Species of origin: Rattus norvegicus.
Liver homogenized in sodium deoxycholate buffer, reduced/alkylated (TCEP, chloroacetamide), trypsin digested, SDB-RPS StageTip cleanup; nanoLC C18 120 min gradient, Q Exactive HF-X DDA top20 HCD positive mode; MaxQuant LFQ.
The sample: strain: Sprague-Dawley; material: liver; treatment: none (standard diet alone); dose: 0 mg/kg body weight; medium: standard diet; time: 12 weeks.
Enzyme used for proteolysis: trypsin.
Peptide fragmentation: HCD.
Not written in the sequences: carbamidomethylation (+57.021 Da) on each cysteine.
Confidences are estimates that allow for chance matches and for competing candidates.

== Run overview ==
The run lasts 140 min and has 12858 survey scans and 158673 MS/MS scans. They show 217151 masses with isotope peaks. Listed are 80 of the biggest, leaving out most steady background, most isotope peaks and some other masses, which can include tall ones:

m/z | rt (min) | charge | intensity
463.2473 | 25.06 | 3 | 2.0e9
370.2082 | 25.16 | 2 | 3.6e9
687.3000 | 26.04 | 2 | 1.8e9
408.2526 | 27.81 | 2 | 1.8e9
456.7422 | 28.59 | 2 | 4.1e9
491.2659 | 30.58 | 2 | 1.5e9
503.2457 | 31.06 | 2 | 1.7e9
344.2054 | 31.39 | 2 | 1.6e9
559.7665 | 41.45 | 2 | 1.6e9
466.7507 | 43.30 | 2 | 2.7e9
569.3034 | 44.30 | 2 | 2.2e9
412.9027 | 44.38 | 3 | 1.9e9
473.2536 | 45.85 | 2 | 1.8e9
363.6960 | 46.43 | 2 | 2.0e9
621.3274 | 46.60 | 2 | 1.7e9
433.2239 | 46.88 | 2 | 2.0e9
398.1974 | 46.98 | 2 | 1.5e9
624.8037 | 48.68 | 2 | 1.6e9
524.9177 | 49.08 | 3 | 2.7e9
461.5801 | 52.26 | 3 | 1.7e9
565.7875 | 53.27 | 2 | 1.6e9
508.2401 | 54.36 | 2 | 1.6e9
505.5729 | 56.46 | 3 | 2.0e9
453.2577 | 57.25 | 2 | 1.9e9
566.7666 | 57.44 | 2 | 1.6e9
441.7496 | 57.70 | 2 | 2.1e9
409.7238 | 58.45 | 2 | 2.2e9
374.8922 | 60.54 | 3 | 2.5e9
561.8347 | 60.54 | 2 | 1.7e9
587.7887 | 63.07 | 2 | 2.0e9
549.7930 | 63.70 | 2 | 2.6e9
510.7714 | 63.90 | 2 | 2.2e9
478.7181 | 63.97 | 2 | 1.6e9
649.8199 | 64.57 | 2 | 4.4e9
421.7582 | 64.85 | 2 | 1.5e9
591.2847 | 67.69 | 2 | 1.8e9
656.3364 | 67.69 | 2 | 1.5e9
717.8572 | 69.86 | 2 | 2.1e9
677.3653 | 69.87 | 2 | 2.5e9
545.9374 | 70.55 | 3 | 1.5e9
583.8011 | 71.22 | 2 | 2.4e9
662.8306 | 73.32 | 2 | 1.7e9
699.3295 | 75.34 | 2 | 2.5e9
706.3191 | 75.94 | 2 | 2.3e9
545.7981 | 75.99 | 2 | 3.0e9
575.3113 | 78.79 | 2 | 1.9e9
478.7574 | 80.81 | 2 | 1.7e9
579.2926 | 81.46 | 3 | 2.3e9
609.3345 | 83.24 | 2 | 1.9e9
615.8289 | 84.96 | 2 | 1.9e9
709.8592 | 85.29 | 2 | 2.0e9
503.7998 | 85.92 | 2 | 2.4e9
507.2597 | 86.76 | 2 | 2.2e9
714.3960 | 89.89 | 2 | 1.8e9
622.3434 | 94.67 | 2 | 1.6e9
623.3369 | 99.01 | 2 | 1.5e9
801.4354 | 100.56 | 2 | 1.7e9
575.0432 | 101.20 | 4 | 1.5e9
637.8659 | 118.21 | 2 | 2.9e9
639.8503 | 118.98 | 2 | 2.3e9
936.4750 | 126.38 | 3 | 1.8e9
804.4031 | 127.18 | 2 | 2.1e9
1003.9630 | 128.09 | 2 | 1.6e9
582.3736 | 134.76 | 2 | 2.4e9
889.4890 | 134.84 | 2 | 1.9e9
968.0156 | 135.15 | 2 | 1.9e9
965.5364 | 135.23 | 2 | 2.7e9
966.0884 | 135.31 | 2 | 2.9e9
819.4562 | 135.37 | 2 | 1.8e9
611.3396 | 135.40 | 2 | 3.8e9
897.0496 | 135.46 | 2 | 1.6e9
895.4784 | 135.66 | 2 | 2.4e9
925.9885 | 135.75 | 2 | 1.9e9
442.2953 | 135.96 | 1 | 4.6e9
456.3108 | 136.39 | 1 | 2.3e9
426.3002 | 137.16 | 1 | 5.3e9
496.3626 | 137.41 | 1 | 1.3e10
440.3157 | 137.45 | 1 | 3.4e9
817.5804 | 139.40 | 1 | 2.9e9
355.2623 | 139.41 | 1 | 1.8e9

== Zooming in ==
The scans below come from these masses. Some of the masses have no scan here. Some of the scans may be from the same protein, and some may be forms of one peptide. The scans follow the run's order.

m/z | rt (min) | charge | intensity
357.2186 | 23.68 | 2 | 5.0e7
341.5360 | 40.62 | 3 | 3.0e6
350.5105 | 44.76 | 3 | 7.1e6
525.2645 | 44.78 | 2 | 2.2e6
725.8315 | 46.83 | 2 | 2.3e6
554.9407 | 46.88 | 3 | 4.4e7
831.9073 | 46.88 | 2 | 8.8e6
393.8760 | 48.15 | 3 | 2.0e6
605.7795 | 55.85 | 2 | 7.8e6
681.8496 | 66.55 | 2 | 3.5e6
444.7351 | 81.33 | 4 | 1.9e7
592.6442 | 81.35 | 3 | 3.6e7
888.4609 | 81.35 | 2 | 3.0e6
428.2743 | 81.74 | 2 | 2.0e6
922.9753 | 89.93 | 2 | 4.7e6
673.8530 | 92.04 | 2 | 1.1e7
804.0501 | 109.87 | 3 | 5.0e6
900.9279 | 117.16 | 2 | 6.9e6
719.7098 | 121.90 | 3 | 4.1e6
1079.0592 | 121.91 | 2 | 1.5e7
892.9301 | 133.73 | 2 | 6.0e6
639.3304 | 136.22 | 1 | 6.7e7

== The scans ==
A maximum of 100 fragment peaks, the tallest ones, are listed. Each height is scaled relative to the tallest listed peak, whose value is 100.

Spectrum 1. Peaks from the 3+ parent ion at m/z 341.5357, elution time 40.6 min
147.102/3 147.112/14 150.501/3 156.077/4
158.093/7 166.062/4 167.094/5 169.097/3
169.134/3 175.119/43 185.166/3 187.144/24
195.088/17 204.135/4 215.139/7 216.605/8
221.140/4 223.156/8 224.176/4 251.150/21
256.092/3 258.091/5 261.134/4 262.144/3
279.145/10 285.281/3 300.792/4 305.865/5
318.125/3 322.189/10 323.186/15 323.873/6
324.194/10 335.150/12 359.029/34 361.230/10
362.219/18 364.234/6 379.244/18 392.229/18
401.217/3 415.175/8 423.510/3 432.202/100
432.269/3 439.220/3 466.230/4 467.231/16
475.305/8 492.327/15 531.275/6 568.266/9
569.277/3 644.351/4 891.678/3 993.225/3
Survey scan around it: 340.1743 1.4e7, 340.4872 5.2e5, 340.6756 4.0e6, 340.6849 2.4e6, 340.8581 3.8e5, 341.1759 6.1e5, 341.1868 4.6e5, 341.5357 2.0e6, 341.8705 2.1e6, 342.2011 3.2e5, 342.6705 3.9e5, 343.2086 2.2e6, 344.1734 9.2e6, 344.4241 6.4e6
Rank 1: KIHLVPCR [secure]
Fragment assignments:
432.202,y3
175.119,y1
251.150,internal-IH
379.244,b3
362.219,b3-17
492.327,b4
335.150,y2
361.230,b3-18
475.305,b4-17
216.605,y3^2
223.156,internal-IH-28
415.175,y3-17
158.093,y1-17
364.234,internal-IHL
531.275,y4
258.091,internal-PC
644.351,y5
224.176,b2-18
318.125,y2-17

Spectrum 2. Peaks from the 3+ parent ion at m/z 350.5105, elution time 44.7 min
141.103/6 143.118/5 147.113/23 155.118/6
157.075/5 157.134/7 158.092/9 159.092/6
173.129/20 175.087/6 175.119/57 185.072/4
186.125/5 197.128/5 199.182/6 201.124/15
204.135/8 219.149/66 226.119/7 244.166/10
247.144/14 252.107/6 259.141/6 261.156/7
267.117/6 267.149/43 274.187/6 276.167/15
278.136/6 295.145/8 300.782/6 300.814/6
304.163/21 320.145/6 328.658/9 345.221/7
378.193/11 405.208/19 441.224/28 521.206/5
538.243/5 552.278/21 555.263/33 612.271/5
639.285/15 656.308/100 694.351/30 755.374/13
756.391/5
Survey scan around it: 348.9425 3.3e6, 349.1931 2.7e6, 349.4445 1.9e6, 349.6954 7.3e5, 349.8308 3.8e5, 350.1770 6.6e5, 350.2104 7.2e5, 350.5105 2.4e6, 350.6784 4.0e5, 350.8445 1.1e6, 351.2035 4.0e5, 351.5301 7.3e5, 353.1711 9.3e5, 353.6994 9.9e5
Rank 1: FFVTNHER [secure]
Fragment assignments:
656.308,y5
219.149,internal-FV-28
175.119,y1
267.149,a2
555.263,y4
441.224,y3
304.163,y2
173.129,internal-VT-28
639.285,y5-17
201.124,internal-VT
247.144,internal-FV
755.374,y6
378.193,y6^2
158.092,y1-17
328.658,y5^2
295.145,b2
320.145,y5-17^2
278.136,y4^2
252.107,internal-NH
538.243,y4-17

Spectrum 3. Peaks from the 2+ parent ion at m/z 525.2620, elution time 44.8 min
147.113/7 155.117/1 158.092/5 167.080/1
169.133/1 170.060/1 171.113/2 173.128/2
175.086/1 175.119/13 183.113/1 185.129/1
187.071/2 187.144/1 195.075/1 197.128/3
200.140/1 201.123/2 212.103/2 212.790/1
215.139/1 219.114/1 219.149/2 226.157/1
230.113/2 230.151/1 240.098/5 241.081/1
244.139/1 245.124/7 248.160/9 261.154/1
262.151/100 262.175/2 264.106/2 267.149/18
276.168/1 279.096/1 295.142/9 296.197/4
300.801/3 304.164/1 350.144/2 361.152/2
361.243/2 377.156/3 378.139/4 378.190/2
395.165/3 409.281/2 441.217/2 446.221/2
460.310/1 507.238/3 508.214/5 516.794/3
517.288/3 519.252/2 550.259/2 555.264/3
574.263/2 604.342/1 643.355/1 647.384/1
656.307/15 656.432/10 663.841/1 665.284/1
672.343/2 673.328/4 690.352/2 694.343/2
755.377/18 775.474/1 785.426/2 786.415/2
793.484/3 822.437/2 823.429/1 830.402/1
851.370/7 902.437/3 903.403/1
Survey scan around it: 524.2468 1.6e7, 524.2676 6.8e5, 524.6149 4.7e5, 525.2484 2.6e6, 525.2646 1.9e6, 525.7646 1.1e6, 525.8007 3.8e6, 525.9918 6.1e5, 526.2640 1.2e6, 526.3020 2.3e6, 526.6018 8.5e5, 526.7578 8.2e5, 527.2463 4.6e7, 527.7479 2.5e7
The same neutral mass as scan 2, in a different charge state and at about the same time. The peaks in common include that scan's b2, y1, y2, y3, y4, y5, y6 and y6^2.
Rank 1: FFVTNHER [secure]
Fragment assignments:
755.377,y6
267.149,a2
656.307,y5
175.119,y1
295.142,b2
158.092,y1-17
555.264,y4
902.437,y7
378.190,y6^2
441.217,y3
304.164,y2

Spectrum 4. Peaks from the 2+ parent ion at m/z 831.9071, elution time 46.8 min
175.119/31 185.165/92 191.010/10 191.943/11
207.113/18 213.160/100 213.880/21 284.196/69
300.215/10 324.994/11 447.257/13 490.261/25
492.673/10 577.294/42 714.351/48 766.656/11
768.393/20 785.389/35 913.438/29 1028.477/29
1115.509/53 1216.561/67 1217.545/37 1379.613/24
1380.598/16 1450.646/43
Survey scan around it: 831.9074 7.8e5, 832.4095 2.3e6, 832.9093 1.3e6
Rank 1: LVAYTSDQAHSSVER [secure]
Fragment assignments:
213.160,b2
185.165,a2
284.196,b3
1216.561,y11
1115.509,y10
714.351,y6
1450.646,y13
577.294,y5
785.389,y7
175.119,y1
913.438,y8
1028.477,y9
490.261,y4
1379.613,y12
447.257,b4

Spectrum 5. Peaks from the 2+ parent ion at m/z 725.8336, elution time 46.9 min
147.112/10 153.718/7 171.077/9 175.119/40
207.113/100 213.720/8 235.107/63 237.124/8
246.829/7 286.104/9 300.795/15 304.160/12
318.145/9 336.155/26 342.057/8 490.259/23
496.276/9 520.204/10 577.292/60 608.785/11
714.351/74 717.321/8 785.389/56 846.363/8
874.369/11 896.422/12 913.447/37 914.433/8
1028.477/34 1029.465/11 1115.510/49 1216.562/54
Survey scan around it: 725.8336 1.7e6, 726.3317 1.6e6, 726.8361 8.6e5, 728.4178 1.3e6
Against scan 4, the neutral mass is about 212.15 Da lighter. Recurring here: scan 4's y4, y5, y6, y7, y8, y9, y10 and y11. Moved by the same mass: scan 4's b4 to 235.107 (b2 here).
Rank 1: AYTSDQAHSSVER [secure]
Fragment assignments:
207.113,a2
714.351,y6
235.107,b2
577.292,y5
785.389,y7
1216.562,y11
1115.510,y10
175.119,y1
913.447,y8
1028.477,y9
336.155,b3
490.259,y4
304.160,y2
896.422,y8-17
874.369,b8
608.785,y11^2
520.204,b5-18
318.145,b3-18
717.321,precursor-17^2

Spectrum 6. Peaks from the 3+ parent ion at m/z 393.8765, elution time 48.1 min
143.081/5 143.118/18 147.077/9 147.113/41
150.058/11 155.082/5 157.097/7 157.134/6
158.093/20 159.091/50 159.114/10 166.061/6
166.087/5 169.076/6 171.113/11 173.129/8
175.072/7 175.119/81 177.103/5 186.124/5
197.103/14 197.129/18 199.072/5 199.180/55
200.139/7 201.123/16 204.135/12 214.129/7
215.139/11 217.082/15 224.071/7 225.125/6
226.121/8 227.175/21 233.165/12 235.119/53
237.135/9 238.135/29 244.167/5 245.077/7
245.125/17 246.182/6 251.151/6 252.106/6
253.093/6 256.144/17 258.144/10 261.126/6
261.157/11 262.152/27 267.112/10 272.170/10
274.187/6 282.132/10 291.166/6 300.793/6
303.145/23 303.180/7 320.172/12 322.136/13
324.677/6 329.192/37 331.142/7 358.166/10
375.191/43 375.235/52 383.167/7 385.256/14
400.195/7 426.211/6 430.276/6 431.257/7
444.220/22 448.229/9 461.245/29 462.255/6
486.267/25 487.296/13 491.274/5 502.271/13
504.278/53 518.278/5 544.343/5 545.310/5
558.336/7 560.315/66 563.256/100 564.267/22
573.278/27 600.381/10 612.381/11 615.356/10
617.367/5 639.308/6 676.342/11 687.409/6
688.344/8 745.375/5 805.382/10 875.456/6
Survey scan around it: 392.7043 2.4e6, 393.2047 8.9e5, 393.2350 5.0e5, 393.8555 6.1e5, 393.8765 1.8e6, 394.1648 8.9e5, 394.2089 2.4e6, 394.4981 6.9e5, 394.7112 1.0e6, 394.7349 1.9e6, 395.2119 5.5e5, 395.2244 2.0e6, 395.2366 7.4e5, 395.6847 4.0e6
Rank 1: YRQDLELSR [secure]
Fragment assignments:
563.256,b4
175.119,y1
504.278,y4
375.235,y3
262.152,y2
486.267,y4-18
303.145,b2-17
158.093,y1-17
245.125,y2-17
320.172,b2
676.342,b5
282.132,b4^2
805.382,b6
448.229,b3
400.195,internal-RQD
617.367,y5

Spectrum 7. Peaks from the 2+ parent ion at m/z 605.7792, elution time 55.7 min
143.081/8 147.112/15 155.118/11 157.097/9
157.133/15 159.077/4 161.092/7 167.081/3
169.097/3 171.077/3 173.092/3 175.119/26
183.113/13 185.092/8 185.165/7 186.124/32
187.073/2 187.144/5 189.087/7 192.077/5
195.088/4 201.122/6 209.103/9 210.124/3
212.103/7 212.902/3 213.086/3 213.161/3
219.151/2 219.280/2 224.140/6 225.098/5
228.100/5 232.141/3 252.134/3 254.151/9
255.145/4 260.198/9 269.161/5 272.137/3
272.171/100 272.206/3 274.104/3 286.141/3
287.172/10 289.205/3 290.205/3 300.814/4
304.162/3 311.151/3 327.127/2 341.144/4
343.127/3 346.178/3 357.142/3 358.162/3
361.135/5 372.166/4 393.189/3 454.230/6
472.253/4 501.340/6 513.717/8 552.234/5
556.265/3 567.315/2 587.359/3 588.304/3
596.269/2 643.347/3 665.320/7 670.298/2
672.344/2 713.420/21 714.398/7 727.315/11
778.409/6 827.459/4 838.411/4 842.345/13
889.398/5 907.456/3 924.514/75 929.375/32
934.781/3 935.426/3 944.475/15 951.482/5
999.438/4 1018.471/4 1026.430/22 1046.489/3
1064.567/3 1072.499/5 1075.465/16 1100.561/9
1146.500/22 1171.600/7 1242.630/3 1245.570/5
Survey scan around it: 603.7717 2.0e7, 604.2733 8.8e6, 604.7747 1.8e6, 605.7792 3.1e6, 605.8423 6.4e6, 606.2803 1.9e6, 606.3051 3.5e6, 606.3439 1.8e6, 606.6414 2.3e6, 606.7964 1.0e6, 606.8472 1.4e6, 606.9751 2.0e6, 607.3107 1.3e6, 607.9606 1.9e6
Rank 1: AIPSDGNYSMR [secure]
Fragment assignments:
929.375,y8
175.119,y1
1026.430,y9
157.133,a2
842.345,y7
727.315,y6
513.717,y9^2
393.189,y3
670.298,y5
Probable second peptide in the scan: TGKPNPDQLLK (2+, m/z 605.84): y1 147.112, b2 159.077, y2 260.198, b3 287.172, y4 501.340, y6 713.420, y7 827.459, y8 924.514, b9 951.482, b10 1064.567

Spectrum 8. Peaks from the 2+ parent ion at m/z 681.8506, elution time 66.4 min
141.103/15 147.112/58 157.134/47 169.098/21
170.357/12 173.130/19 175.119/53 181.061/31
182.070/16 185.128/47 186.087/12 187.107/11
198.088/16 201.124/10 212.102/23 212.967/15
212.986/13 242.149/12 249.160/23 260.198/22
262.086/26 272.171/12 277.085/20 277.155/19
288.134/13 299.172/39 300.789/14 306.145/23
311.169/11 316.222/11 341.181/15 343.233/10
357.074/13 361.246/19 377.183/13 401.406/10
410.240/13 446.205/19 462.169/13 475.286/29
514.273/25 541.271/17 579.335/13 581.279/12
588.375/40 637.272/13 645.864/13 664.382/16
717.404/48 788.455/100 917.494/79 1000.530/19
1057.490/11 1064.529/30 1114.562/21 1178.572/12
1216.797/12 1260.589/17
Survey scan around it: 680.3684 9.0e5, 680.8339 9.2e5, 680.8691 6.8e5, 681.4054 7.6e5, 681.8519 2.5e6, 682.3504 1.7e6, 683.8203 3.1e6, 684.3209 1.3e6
Rank 1: LANM(+15.99)EAEINTLK [secure]
Fragment assignments:
788.455,y7
917.494,y8
147.112,y1
717.404,y6
185.128,b2
157.134,a2
588.375,y5
299.172,b3
1064.529,y9
475.286,y4
262.086,internal-NM(+15.99)
260.198,y2
277.085,internal-M(+15.99)E
1000.530,y9-64
361.246,y3
446.205,b4
1178.572,y10
186.087,internal-AN
581.279,y10-17^2
343.233,y3-18

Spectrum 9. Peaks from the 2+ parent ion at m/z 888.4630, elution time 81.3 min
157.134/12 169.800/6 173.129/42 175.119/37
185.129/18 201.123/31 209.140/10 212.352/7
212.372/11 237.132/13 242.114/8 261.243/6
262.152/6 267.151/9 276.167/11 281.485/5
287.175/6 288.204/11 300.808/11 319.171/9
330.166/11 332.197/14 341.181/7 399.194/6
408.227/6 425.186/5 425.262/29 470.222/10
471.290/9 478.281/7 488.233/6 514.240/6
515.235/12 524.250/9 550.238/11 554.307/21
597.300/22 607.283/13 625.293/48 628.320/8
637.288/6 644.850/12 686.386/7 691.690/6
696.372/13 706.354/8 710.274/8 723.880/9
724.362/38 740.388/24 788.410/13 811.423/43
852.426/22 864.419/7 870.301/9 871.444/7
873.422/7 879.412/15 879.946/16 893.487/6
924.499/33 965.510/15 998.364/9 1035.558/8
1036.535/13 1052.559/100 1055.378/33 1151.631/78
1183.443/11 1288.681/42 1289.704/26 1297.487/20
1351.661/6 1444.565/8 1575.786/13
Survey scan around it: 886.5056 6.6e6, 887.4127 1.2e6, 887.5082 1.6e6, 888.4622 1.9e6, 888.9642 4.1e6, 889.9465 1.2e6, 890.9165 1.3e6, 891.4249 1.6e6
Rank 1: TVESAHVQLAWEHIR [secure]
Fragment assignments:
1052.559,y8
1151.631,y9
625.293,b6
811.423,y6
173.129,a2
1288.681,y10
724.362,b7
175.119,y1
924.499,y7
201.123,b2
425.262,y3
740.388,y5
852.426,b8
597.300,a6
554.307,y4
185.129,internal-LA
879.946,precursor-17^2
965.510,b9
1575.786,y13
607.283,b6-18
788.410,y13^2
696.372,a7
1036.535,b10
157.134,internal-LA-28
644.850,y10^2
330.166,b3
288.204,y2
470.222,b5-18
723.880,y12^2
706.354,b7-18
1035.558,y8-17
488.233,b5
1351.661,b12
408.227,y3-17
399.194,b4-18

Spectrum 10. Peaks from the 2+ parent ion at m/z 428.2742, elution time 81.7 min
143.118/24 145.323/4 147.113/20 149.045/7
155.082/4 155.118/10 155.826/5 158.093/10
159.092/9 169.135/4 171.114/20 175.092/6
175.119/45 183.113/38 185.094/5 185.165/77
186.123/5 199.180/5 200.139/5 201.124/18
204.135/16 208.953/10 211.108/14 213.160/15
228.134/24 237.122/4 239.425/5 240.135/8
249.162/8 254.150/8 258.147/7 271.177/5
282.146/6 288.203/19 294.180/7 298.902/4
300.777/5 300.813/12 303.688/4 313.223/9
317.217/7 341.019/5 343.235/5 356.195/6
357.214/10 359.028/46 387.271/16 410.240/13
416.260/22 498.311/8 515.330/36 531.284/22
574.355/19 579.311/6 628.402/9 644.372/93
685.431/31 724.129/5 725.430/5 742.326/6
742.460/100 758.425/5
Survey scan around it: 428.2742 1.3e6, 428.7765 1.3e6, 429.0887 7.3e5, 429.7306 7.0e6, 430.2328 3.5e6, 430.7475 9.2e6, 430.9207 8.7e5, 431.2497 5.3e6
Rank 1: LGGLQVLR [probable]
Fragment assignments:
742.460,y7
175.119,y1
515.330,y4
685.431,y6
228.134,b3
143.118,a2
171.114,b2
288.203,y2
387.271,y3
158.093,y1-17
356.195,internal-GGLQ
200.139,a3
725.430,y7-17
271.177,y2-17

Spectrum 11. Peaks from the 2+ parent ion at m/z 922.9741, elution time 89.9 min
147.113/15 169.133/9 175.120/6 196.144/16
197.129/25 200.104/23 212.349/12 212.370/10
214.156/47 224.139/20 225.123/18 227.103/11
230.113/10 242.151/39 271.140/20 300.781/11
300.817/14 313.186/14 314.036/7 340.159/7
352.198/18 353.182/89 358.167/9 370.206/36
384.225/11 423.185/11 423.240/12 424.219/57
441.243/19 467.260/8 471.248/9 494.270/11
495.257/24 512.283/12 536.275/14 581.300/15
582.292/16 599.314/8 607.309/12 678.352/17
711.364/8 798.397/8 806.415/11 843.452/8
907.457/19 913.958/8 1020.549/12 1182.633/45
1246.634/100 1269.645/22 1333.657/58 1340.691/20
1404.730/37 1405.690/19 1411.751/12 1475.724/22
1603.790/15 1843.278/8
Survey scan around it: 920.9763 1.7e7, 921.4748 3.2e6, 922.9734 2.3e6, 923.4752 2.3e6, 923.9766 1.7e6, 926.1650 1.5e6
Rank 1: QLQAASPELTQAALM(+15.99)EK [secure]
Fragment assignments:
1246.634,y11
353.182,b3-17
1333.657,y12
424.219,b4-17
214.156,a2
1182.633,y11-64
242.151,b2
1404.730,y13
370.206,b3
495.257,b5-17
200.104,internal-QA
1475.724,y14
271.140,internal-QAA
224.139,b2-18
441.243,b4
907.457,y8
352.198,b3-18
225.123,b2-17
678.352,y6
582.292,b6-17
1603.790,y15
147.113,y1
581.300,b6-18
536.275,y4
313.186,internal-LQA
423.240,b4-18
1020.549,y9
607.309,y5
512.283,b5
384.225,internal-LQAA
423.185,y3
806.415,y7
227.103,internal-PE
494.270,b5-18
230.113,internal-TQ
843.452,y8-64
913.958,precursor-18^2
599.314,b6

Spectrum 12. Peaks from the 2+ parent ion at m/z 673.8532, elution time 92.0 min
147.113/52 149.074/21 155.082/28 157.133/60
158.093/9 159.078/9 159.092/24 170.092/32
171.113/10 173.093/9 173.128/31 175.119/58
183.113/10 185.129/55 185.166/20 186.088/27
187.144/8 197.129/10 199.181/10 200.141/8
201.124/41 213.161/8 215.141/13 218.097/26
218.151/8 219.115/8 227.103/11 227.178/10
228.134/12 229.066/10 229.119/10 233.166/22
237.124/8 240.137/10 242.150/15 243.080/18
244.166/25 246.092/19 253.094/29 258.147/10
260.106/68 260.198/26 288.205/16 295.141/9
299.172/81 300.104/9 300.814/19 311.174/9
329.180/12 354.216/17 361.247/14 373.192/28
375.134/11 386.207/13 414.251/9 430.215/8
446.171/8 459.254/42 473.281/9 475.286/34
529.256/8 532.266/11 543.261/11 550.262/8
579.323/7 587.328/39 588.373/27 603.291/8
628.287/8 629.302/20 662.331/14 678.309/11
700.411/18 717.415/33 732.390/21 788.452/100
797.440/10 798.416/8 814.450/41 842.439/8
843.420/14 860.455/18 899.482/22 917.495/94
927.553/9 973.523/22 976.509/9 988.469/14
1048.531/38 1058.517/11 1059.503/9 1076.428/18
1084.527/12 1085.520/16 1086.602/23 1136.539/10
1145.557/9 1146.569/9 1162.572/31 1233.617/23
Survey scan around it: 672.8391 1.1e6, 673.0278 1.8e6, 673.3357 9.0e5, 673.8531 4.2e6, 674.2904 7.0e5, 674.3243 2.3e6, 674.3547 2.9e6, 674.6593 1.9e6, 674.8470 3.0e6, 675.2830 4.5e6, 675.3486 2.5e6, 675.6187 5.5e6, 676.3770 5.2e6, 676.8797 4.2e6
Relative to scan 8, the neutral mass is about 15.99 Da lighter. The peaks in common include scan 8's y1, y2, y3, y4, y5, y6, y7 and y8. Shifted by that mass: scan 8's b4 to 430.215, y9 to 1048.531, y10 to 1162.572.
Rank 1: LANMEAEINTLK [secure]
Fragment assignments:
788.452,y7
917.495,y8
299.172,b3
157.133,a2
185.129,b2
147.113,y1
459.254,y8^2
1048.531,y9
475.286,y4
717.415,y6
1162.572,y10
588.373,y5
260.198,y2
1233.617,y11
899.482,y8-18
361.247,y3
329.180,internal-INT
375.134,internal-NME
1146.569,y10-17+i
1145.557,y10-17
311.174,internal-INT-18
446.171,internal-ANME
430.215,b4

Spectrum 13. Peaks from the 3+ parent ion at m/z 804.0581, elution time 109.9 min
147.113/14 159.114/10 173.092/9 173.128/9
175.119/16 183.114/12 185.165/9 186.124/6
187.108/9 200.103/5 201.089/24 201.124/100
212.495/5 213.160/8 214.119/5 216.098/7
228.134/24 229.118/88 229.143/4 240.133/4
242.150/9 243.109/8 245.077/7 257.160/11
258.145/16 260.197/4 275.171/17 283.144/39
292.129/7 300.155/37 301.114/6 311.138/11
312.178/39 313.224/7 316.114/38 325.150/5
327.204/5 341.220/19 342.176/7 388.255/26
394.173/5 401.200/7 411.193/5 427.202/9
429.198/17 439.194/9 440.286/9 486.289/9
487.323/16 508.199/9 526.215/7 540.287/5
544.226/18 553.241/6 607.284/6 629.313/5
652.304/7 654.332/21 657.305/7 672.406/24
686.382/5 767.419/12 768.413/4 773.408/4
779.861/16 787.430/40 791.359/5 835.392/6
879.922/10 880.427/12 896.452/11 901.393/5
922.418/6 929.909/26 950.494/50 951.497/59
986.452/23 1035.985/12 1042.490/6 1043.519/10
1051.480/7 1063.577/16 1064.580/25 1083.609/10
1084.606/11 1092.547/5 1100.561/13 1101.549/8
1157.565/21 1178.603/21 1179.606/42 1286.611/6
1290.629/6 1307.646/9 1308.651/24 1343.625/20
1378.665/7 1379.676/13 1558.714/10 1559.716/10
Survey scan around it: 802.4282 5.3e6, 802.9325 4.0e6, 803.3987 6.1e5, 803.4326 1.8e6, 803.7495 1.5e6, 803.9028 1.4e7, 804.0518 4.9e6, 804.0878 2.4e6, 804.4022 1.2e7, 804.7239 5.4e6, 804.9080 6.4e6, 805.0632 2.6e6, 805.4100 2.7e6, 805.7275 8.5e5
Rank 1: FYQNVSISQGEGGFEINLDHR [probable]
Fragment assignments:
312.178,y2
283.144,a2
654.332,y5
1157.565,y10
1343.625,y12
341.220,internal-INL
779.861,y14^2
175.119,y1
1100.561,y9
880.427,y16^2+i
767.419,y6
896.452,y7
311.138,b2
1559.716,y14+i
879.922,y16^2
1043.519,y8
1558.714,y14
427.202,y3
439.194,b3
342.176,internal-QNV
652.304,b5
553.241,b4
835.392,b7-17
922.418,b8-17
301.114,internal-GEGG
1286.611,y11
540.287,y4
Probable second peptide in the scan: DLAEDLYDGQVLQK (2+, m/z 803.90): y1 147.113, b2 229.118, y2 275.171, b3 300.155, y3 388.255, b4 429.198, y4 487.323, b5 544.226, b6 657.305, y6 672.406, y7 787.430, y8 950.494, y9 1063.577, y10 1178.603, y11 1307.646

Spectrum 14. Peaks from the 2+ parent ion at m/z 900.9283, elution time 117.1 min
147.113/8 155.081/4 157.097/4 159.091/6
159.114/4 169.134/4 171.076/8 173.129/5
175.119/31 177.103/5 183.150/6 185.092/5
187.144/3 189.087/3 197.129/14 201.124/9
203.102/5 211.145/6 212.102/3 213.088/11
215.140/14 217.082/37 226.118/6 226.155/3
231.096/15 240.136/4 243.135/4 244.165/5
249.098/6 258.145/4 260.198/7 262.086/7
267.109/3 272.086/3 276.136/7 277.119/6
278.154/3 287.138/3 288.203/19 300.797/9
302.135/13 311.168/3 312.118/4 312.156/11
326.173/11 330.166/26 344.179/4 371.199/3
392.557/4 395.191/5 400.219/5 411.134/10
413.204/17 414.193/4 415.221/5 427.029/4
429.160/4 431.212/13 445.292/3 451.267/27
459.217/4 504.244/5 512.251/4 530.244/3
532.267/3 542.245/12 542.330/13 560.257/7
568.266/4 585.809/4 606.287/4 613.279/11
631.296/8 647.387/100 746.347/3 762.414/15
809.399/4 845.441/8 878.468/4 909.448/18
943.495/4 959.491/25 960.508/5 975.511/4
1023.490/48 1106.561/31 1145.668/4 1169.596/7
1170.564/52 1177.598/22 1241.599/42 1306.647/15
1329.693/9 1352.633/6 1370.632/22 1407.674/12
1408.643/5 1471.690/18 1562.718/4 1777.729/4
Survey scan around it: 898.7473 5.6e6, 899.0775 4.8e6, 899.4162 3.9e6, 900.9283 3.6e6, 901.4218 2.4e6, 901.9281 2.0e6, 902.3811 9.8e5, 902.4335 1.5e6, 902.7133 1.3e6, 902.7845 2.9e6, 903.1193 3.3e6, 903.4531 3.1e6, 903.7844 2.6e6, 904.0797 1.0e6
Rank 1: TDLTEAFNM(+15.99)DPVYLR [secure]
Fragment assignments:
647.387,y5
1170.564,y9
1023.490,y8
1241.599,y10
217.082,b2
1106.561,y9-64
175.119,y1
451.267,y3
330.166,b3
959.491,y8-64
1177.598,y10-64
1370.632,y11
288.203,y2
909.448,y7
1471.690,y12
413.204,b4-18
762.414,y6
1306.647,y11-64
231.096,internal-TE
215.140,internal-LT
197.129,internal-PV
302.135,internal-TEA
431.212,b4
542.245,b5-18
613.279,b6-18
312.156,b3-18
213.088,internal-DP
326.173,internal-LTE-18
631.296,b6
560.257,b5
262.086,internal-NM(+15.99)
1352.633,y11-18
203.102,internal-TE-28
415.221,internal-LTEA
185.092,internal-DP-28
344.179,internal-LTE
169.134,internal-PV-28
512.251,y8^2
189.087,a2
187.144,internal-LT-28

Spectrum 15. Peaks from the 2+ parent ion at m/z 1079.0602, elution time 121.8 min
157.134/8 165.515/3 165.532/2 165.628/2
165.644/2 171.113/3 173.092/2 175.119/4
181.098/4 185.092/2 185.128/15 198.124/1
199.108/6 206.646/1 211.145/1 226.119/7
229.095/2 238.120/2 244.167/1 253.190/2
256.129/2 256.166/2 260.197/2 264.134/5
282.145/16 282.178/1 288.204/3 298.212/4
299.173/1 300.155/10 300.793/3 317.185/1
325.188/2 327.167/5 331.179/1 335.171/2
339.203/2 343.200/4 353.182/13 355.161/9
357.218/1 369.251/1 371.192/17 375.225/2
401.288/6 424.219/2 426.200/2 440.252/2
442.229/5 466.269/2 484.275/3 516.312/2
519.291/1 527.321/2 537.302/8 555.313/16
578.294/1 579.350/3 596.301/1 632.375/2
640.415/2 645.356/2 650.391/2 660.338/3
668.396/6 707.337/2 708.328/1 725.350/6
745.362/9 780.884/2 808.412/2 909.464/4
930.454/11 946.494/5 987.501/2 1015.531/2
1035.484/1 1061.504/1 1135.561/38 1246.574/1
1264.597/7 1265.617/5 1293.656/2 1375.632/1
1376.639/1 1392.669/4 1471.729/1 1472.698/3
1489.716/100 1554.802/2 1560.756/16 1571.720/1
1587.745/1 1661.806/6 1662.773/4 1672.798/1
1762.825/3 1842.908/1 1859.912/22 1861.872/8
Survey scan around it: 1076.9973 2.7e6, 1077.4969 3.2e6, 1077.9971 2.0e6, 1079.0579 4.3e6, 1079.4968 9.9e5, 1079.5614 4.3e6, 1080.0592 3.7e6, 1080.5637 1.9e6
Rank 1: ALIPTTAPQEPETYEDIIR [secure]
Fragment assignments:
1489.716,y12
1135.561,y9
1859.912,y16
371.192,internal-PTTA
1560.756,y13
282.145,internal-PTT-18
185.128,b2
930.454,y16^2
300.155,internal-PTT
355.161,internal-PQE
745.362,y12^2
157.134,a2
226.119,internal-PQ
1264.597,y10
401.288,y3
199.108,internal-PT
668.396,b7
1661.806,y14
298.212,b3
1392.669,y11
175.119,y1
909.464,y7
181.098,internal-PT-18
171.113,internal-PT-28
1762.825,y15
288.204,y2
579.350,b6-18
1472.698,y12-17
516.312,y4
650.391,b7-18
808.412,y6
645.356,y5
780.884,y13^2
173.092,internal-TA
426.200,internal-APQE
1471.729,y12-18
596.301,internal-PTTAPQ
1246.574,y10-18
211.145,internal-IP
198.124,internal-PQ-28
1376.639,y11-17+i
1375.632,y11-17

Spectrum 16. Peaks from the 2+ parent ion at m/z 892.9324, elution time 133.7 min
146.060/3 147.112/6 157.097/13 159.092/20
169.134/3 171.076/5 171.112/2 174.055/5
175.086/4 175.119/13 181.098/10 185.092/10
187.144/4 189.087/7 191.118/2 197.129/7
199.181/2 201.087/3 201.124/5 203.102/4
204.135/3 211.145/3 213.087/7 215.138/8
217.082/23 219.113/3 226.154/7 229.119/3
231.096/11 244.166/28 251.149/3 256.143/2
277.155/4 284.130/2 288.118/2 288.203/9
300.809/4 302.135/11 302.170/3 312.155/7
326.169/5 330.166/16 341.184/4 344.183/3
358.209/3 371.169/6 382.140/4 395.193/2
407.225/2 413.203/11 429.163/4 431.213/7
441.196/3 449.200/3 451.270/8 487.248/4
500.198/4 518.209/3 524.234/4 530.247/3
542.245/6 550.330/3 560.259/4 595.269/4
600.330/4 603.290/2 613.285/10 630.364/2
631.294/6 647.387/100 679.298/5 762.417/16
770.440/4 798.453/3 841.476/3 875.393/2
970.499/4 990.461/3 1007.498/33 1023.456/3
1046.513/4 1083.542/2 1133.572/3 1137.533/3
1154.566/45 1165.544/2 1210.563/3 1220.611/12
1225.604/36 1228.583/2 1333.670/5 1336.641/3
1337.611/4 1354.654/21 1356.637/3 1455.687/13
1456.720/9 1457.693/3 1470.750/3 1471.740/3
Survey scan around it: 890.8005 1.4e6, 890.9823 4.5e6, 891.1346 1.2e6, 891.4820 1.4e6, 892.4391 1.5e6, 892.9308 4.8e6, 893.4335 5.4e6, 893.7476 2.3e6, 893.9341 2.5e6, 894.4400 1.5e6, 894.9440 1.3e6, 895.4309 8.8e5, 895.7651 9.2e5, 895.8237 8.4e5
Against scan 14, the neutral mass is about 15.99 Da lighter. The peaks in common include that scan's b4, b5, b6, y1, y2, y3, y5 and y6. Moved by the same mass: scan 14's y8 to 1007.498, y9 to 1154.566, y10 to 1225.604, y11 to 1354.654, y12 to 1455.687.
Rank 1: TDLTEAFNMDPVYLR [secure]
Fragment assignments:
647.387,y5
1154.566,y9
1225.604,y10
1007.498,y8
217.082,b2
1354.654,y11
762.417,y6
330.166,b3
175.119,y1
1455.687,y12
231.096,internal-TE
413.203,b4-18
302.135,internal-TEA
613.285,b6-18
288.203,y2
451.270,y3
215.138,internal-LT
189.087,a2
213.087,internal-DP
431.213,b4
197.129,internal-PV
312.155,b3-18
542.245,b5-18
631.294,b6
326.169,internal-LTE-18
201.124,internal-DL-28
560.259,b5
277.155,internal-YL
187.144,internal-LT-28
203.102,internal-TE-28
1337.611,y11-17
169.134,internal-PV-28
344.183,internal-LTE
449.200,internal-TEAF
1137.533,y9-17
1336.641,y11-18
229.119,internal-DL
219.113,internal-AF
201.087,internal-EA
302.170,a3
550.330,y4
191.118,internal-AF-28
630.364,y5-17
Probable second peptide in the scan: SPWSM(+15.99)DENLMHISYEAGILENPK (3+, m/z 893.08): y1 147.112, b2 185.092, y2 244.166, y3 358.209, b3 371.169, y4 487.248, y7 770.440, y8 841.476, y11 1220.611

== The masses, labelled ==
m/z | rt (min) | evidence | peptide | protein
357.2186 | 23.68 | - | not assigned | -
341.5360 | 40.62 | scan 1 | KIHLVPCR | Ddc
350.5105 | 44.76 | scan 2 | FFVTNHER | Mbl1
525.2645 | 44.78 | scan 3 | FFVTNHER | Mbl1
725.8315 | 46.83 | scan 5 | AYTSDQAHSSVER | Ddc
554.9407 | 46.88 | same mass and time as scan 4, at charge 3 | LVAYTSDQAHSSVER | Ddc
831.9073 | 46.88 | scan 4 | LVAYTSDQAHSSVER | Ddc
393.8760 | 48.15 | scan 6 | YRQDLELSR | Sil1
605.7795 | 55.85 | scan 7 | AIPSDGNYSMR | Ddc
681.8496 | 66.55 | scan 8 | LANM(+15.99)EAEINTLK | Mbl1
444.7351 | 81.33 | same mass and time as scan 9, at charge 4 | TVESAHVQLAWEHIR | Ddc
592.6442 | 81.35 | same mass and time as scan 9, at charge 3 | TVESAHVQLAWEHIR | Ddc
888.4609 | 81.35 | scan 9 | TVESAHVQLAWEHIR | Ddc
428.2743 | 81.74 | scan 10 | LGGLQVLR | Sil1
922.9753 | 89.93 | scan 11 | QLQAASPELTQAALM(+15.99)EK | Ddc
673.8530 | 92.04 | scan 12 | LANMEAEINTLK | Mbl1
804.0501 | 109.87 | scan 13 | FYQNVSISQGEGGFEINLDHR | Atpaf2
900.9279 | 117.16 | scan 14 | TDLTEAFNM(+15.99)DPVYLR | Ddc
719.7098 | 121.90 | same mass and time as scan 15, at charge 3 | ALIPTTAPQEPETYEDIIR | Ddc
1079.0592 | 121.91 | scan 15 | ALIPTTAPQEPETYEDIIR | Ddc
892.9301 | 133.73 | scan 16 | TDLTEAFNMDPVYLR | Ddc
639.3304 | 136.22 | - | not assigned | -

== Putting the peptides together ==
- Scans 1, 4, 5, 7, 9, 11, 14, 15 and 16: 8 peptides of Aromatic-L-amino-acid decarboxylase (Ddc, P14173). These scans cover residues 40-58, 166-197, 208-218, 320-334, 432-439 and 454-468 of its 480 residues.
- Scans 2, 3, 8 and 12: 2 peptides of Mannose-binding protein A (Mbl1, P19999). These scans cover residues 95-106 and 128-135 of its 238 residues.
- Scans 6 and 10: 2 peptides of Nucleotide exchange factor SIL1 (Sil1, Q6P6S4). These scans cover residues 314-321 and 416-424 of its 465 residues.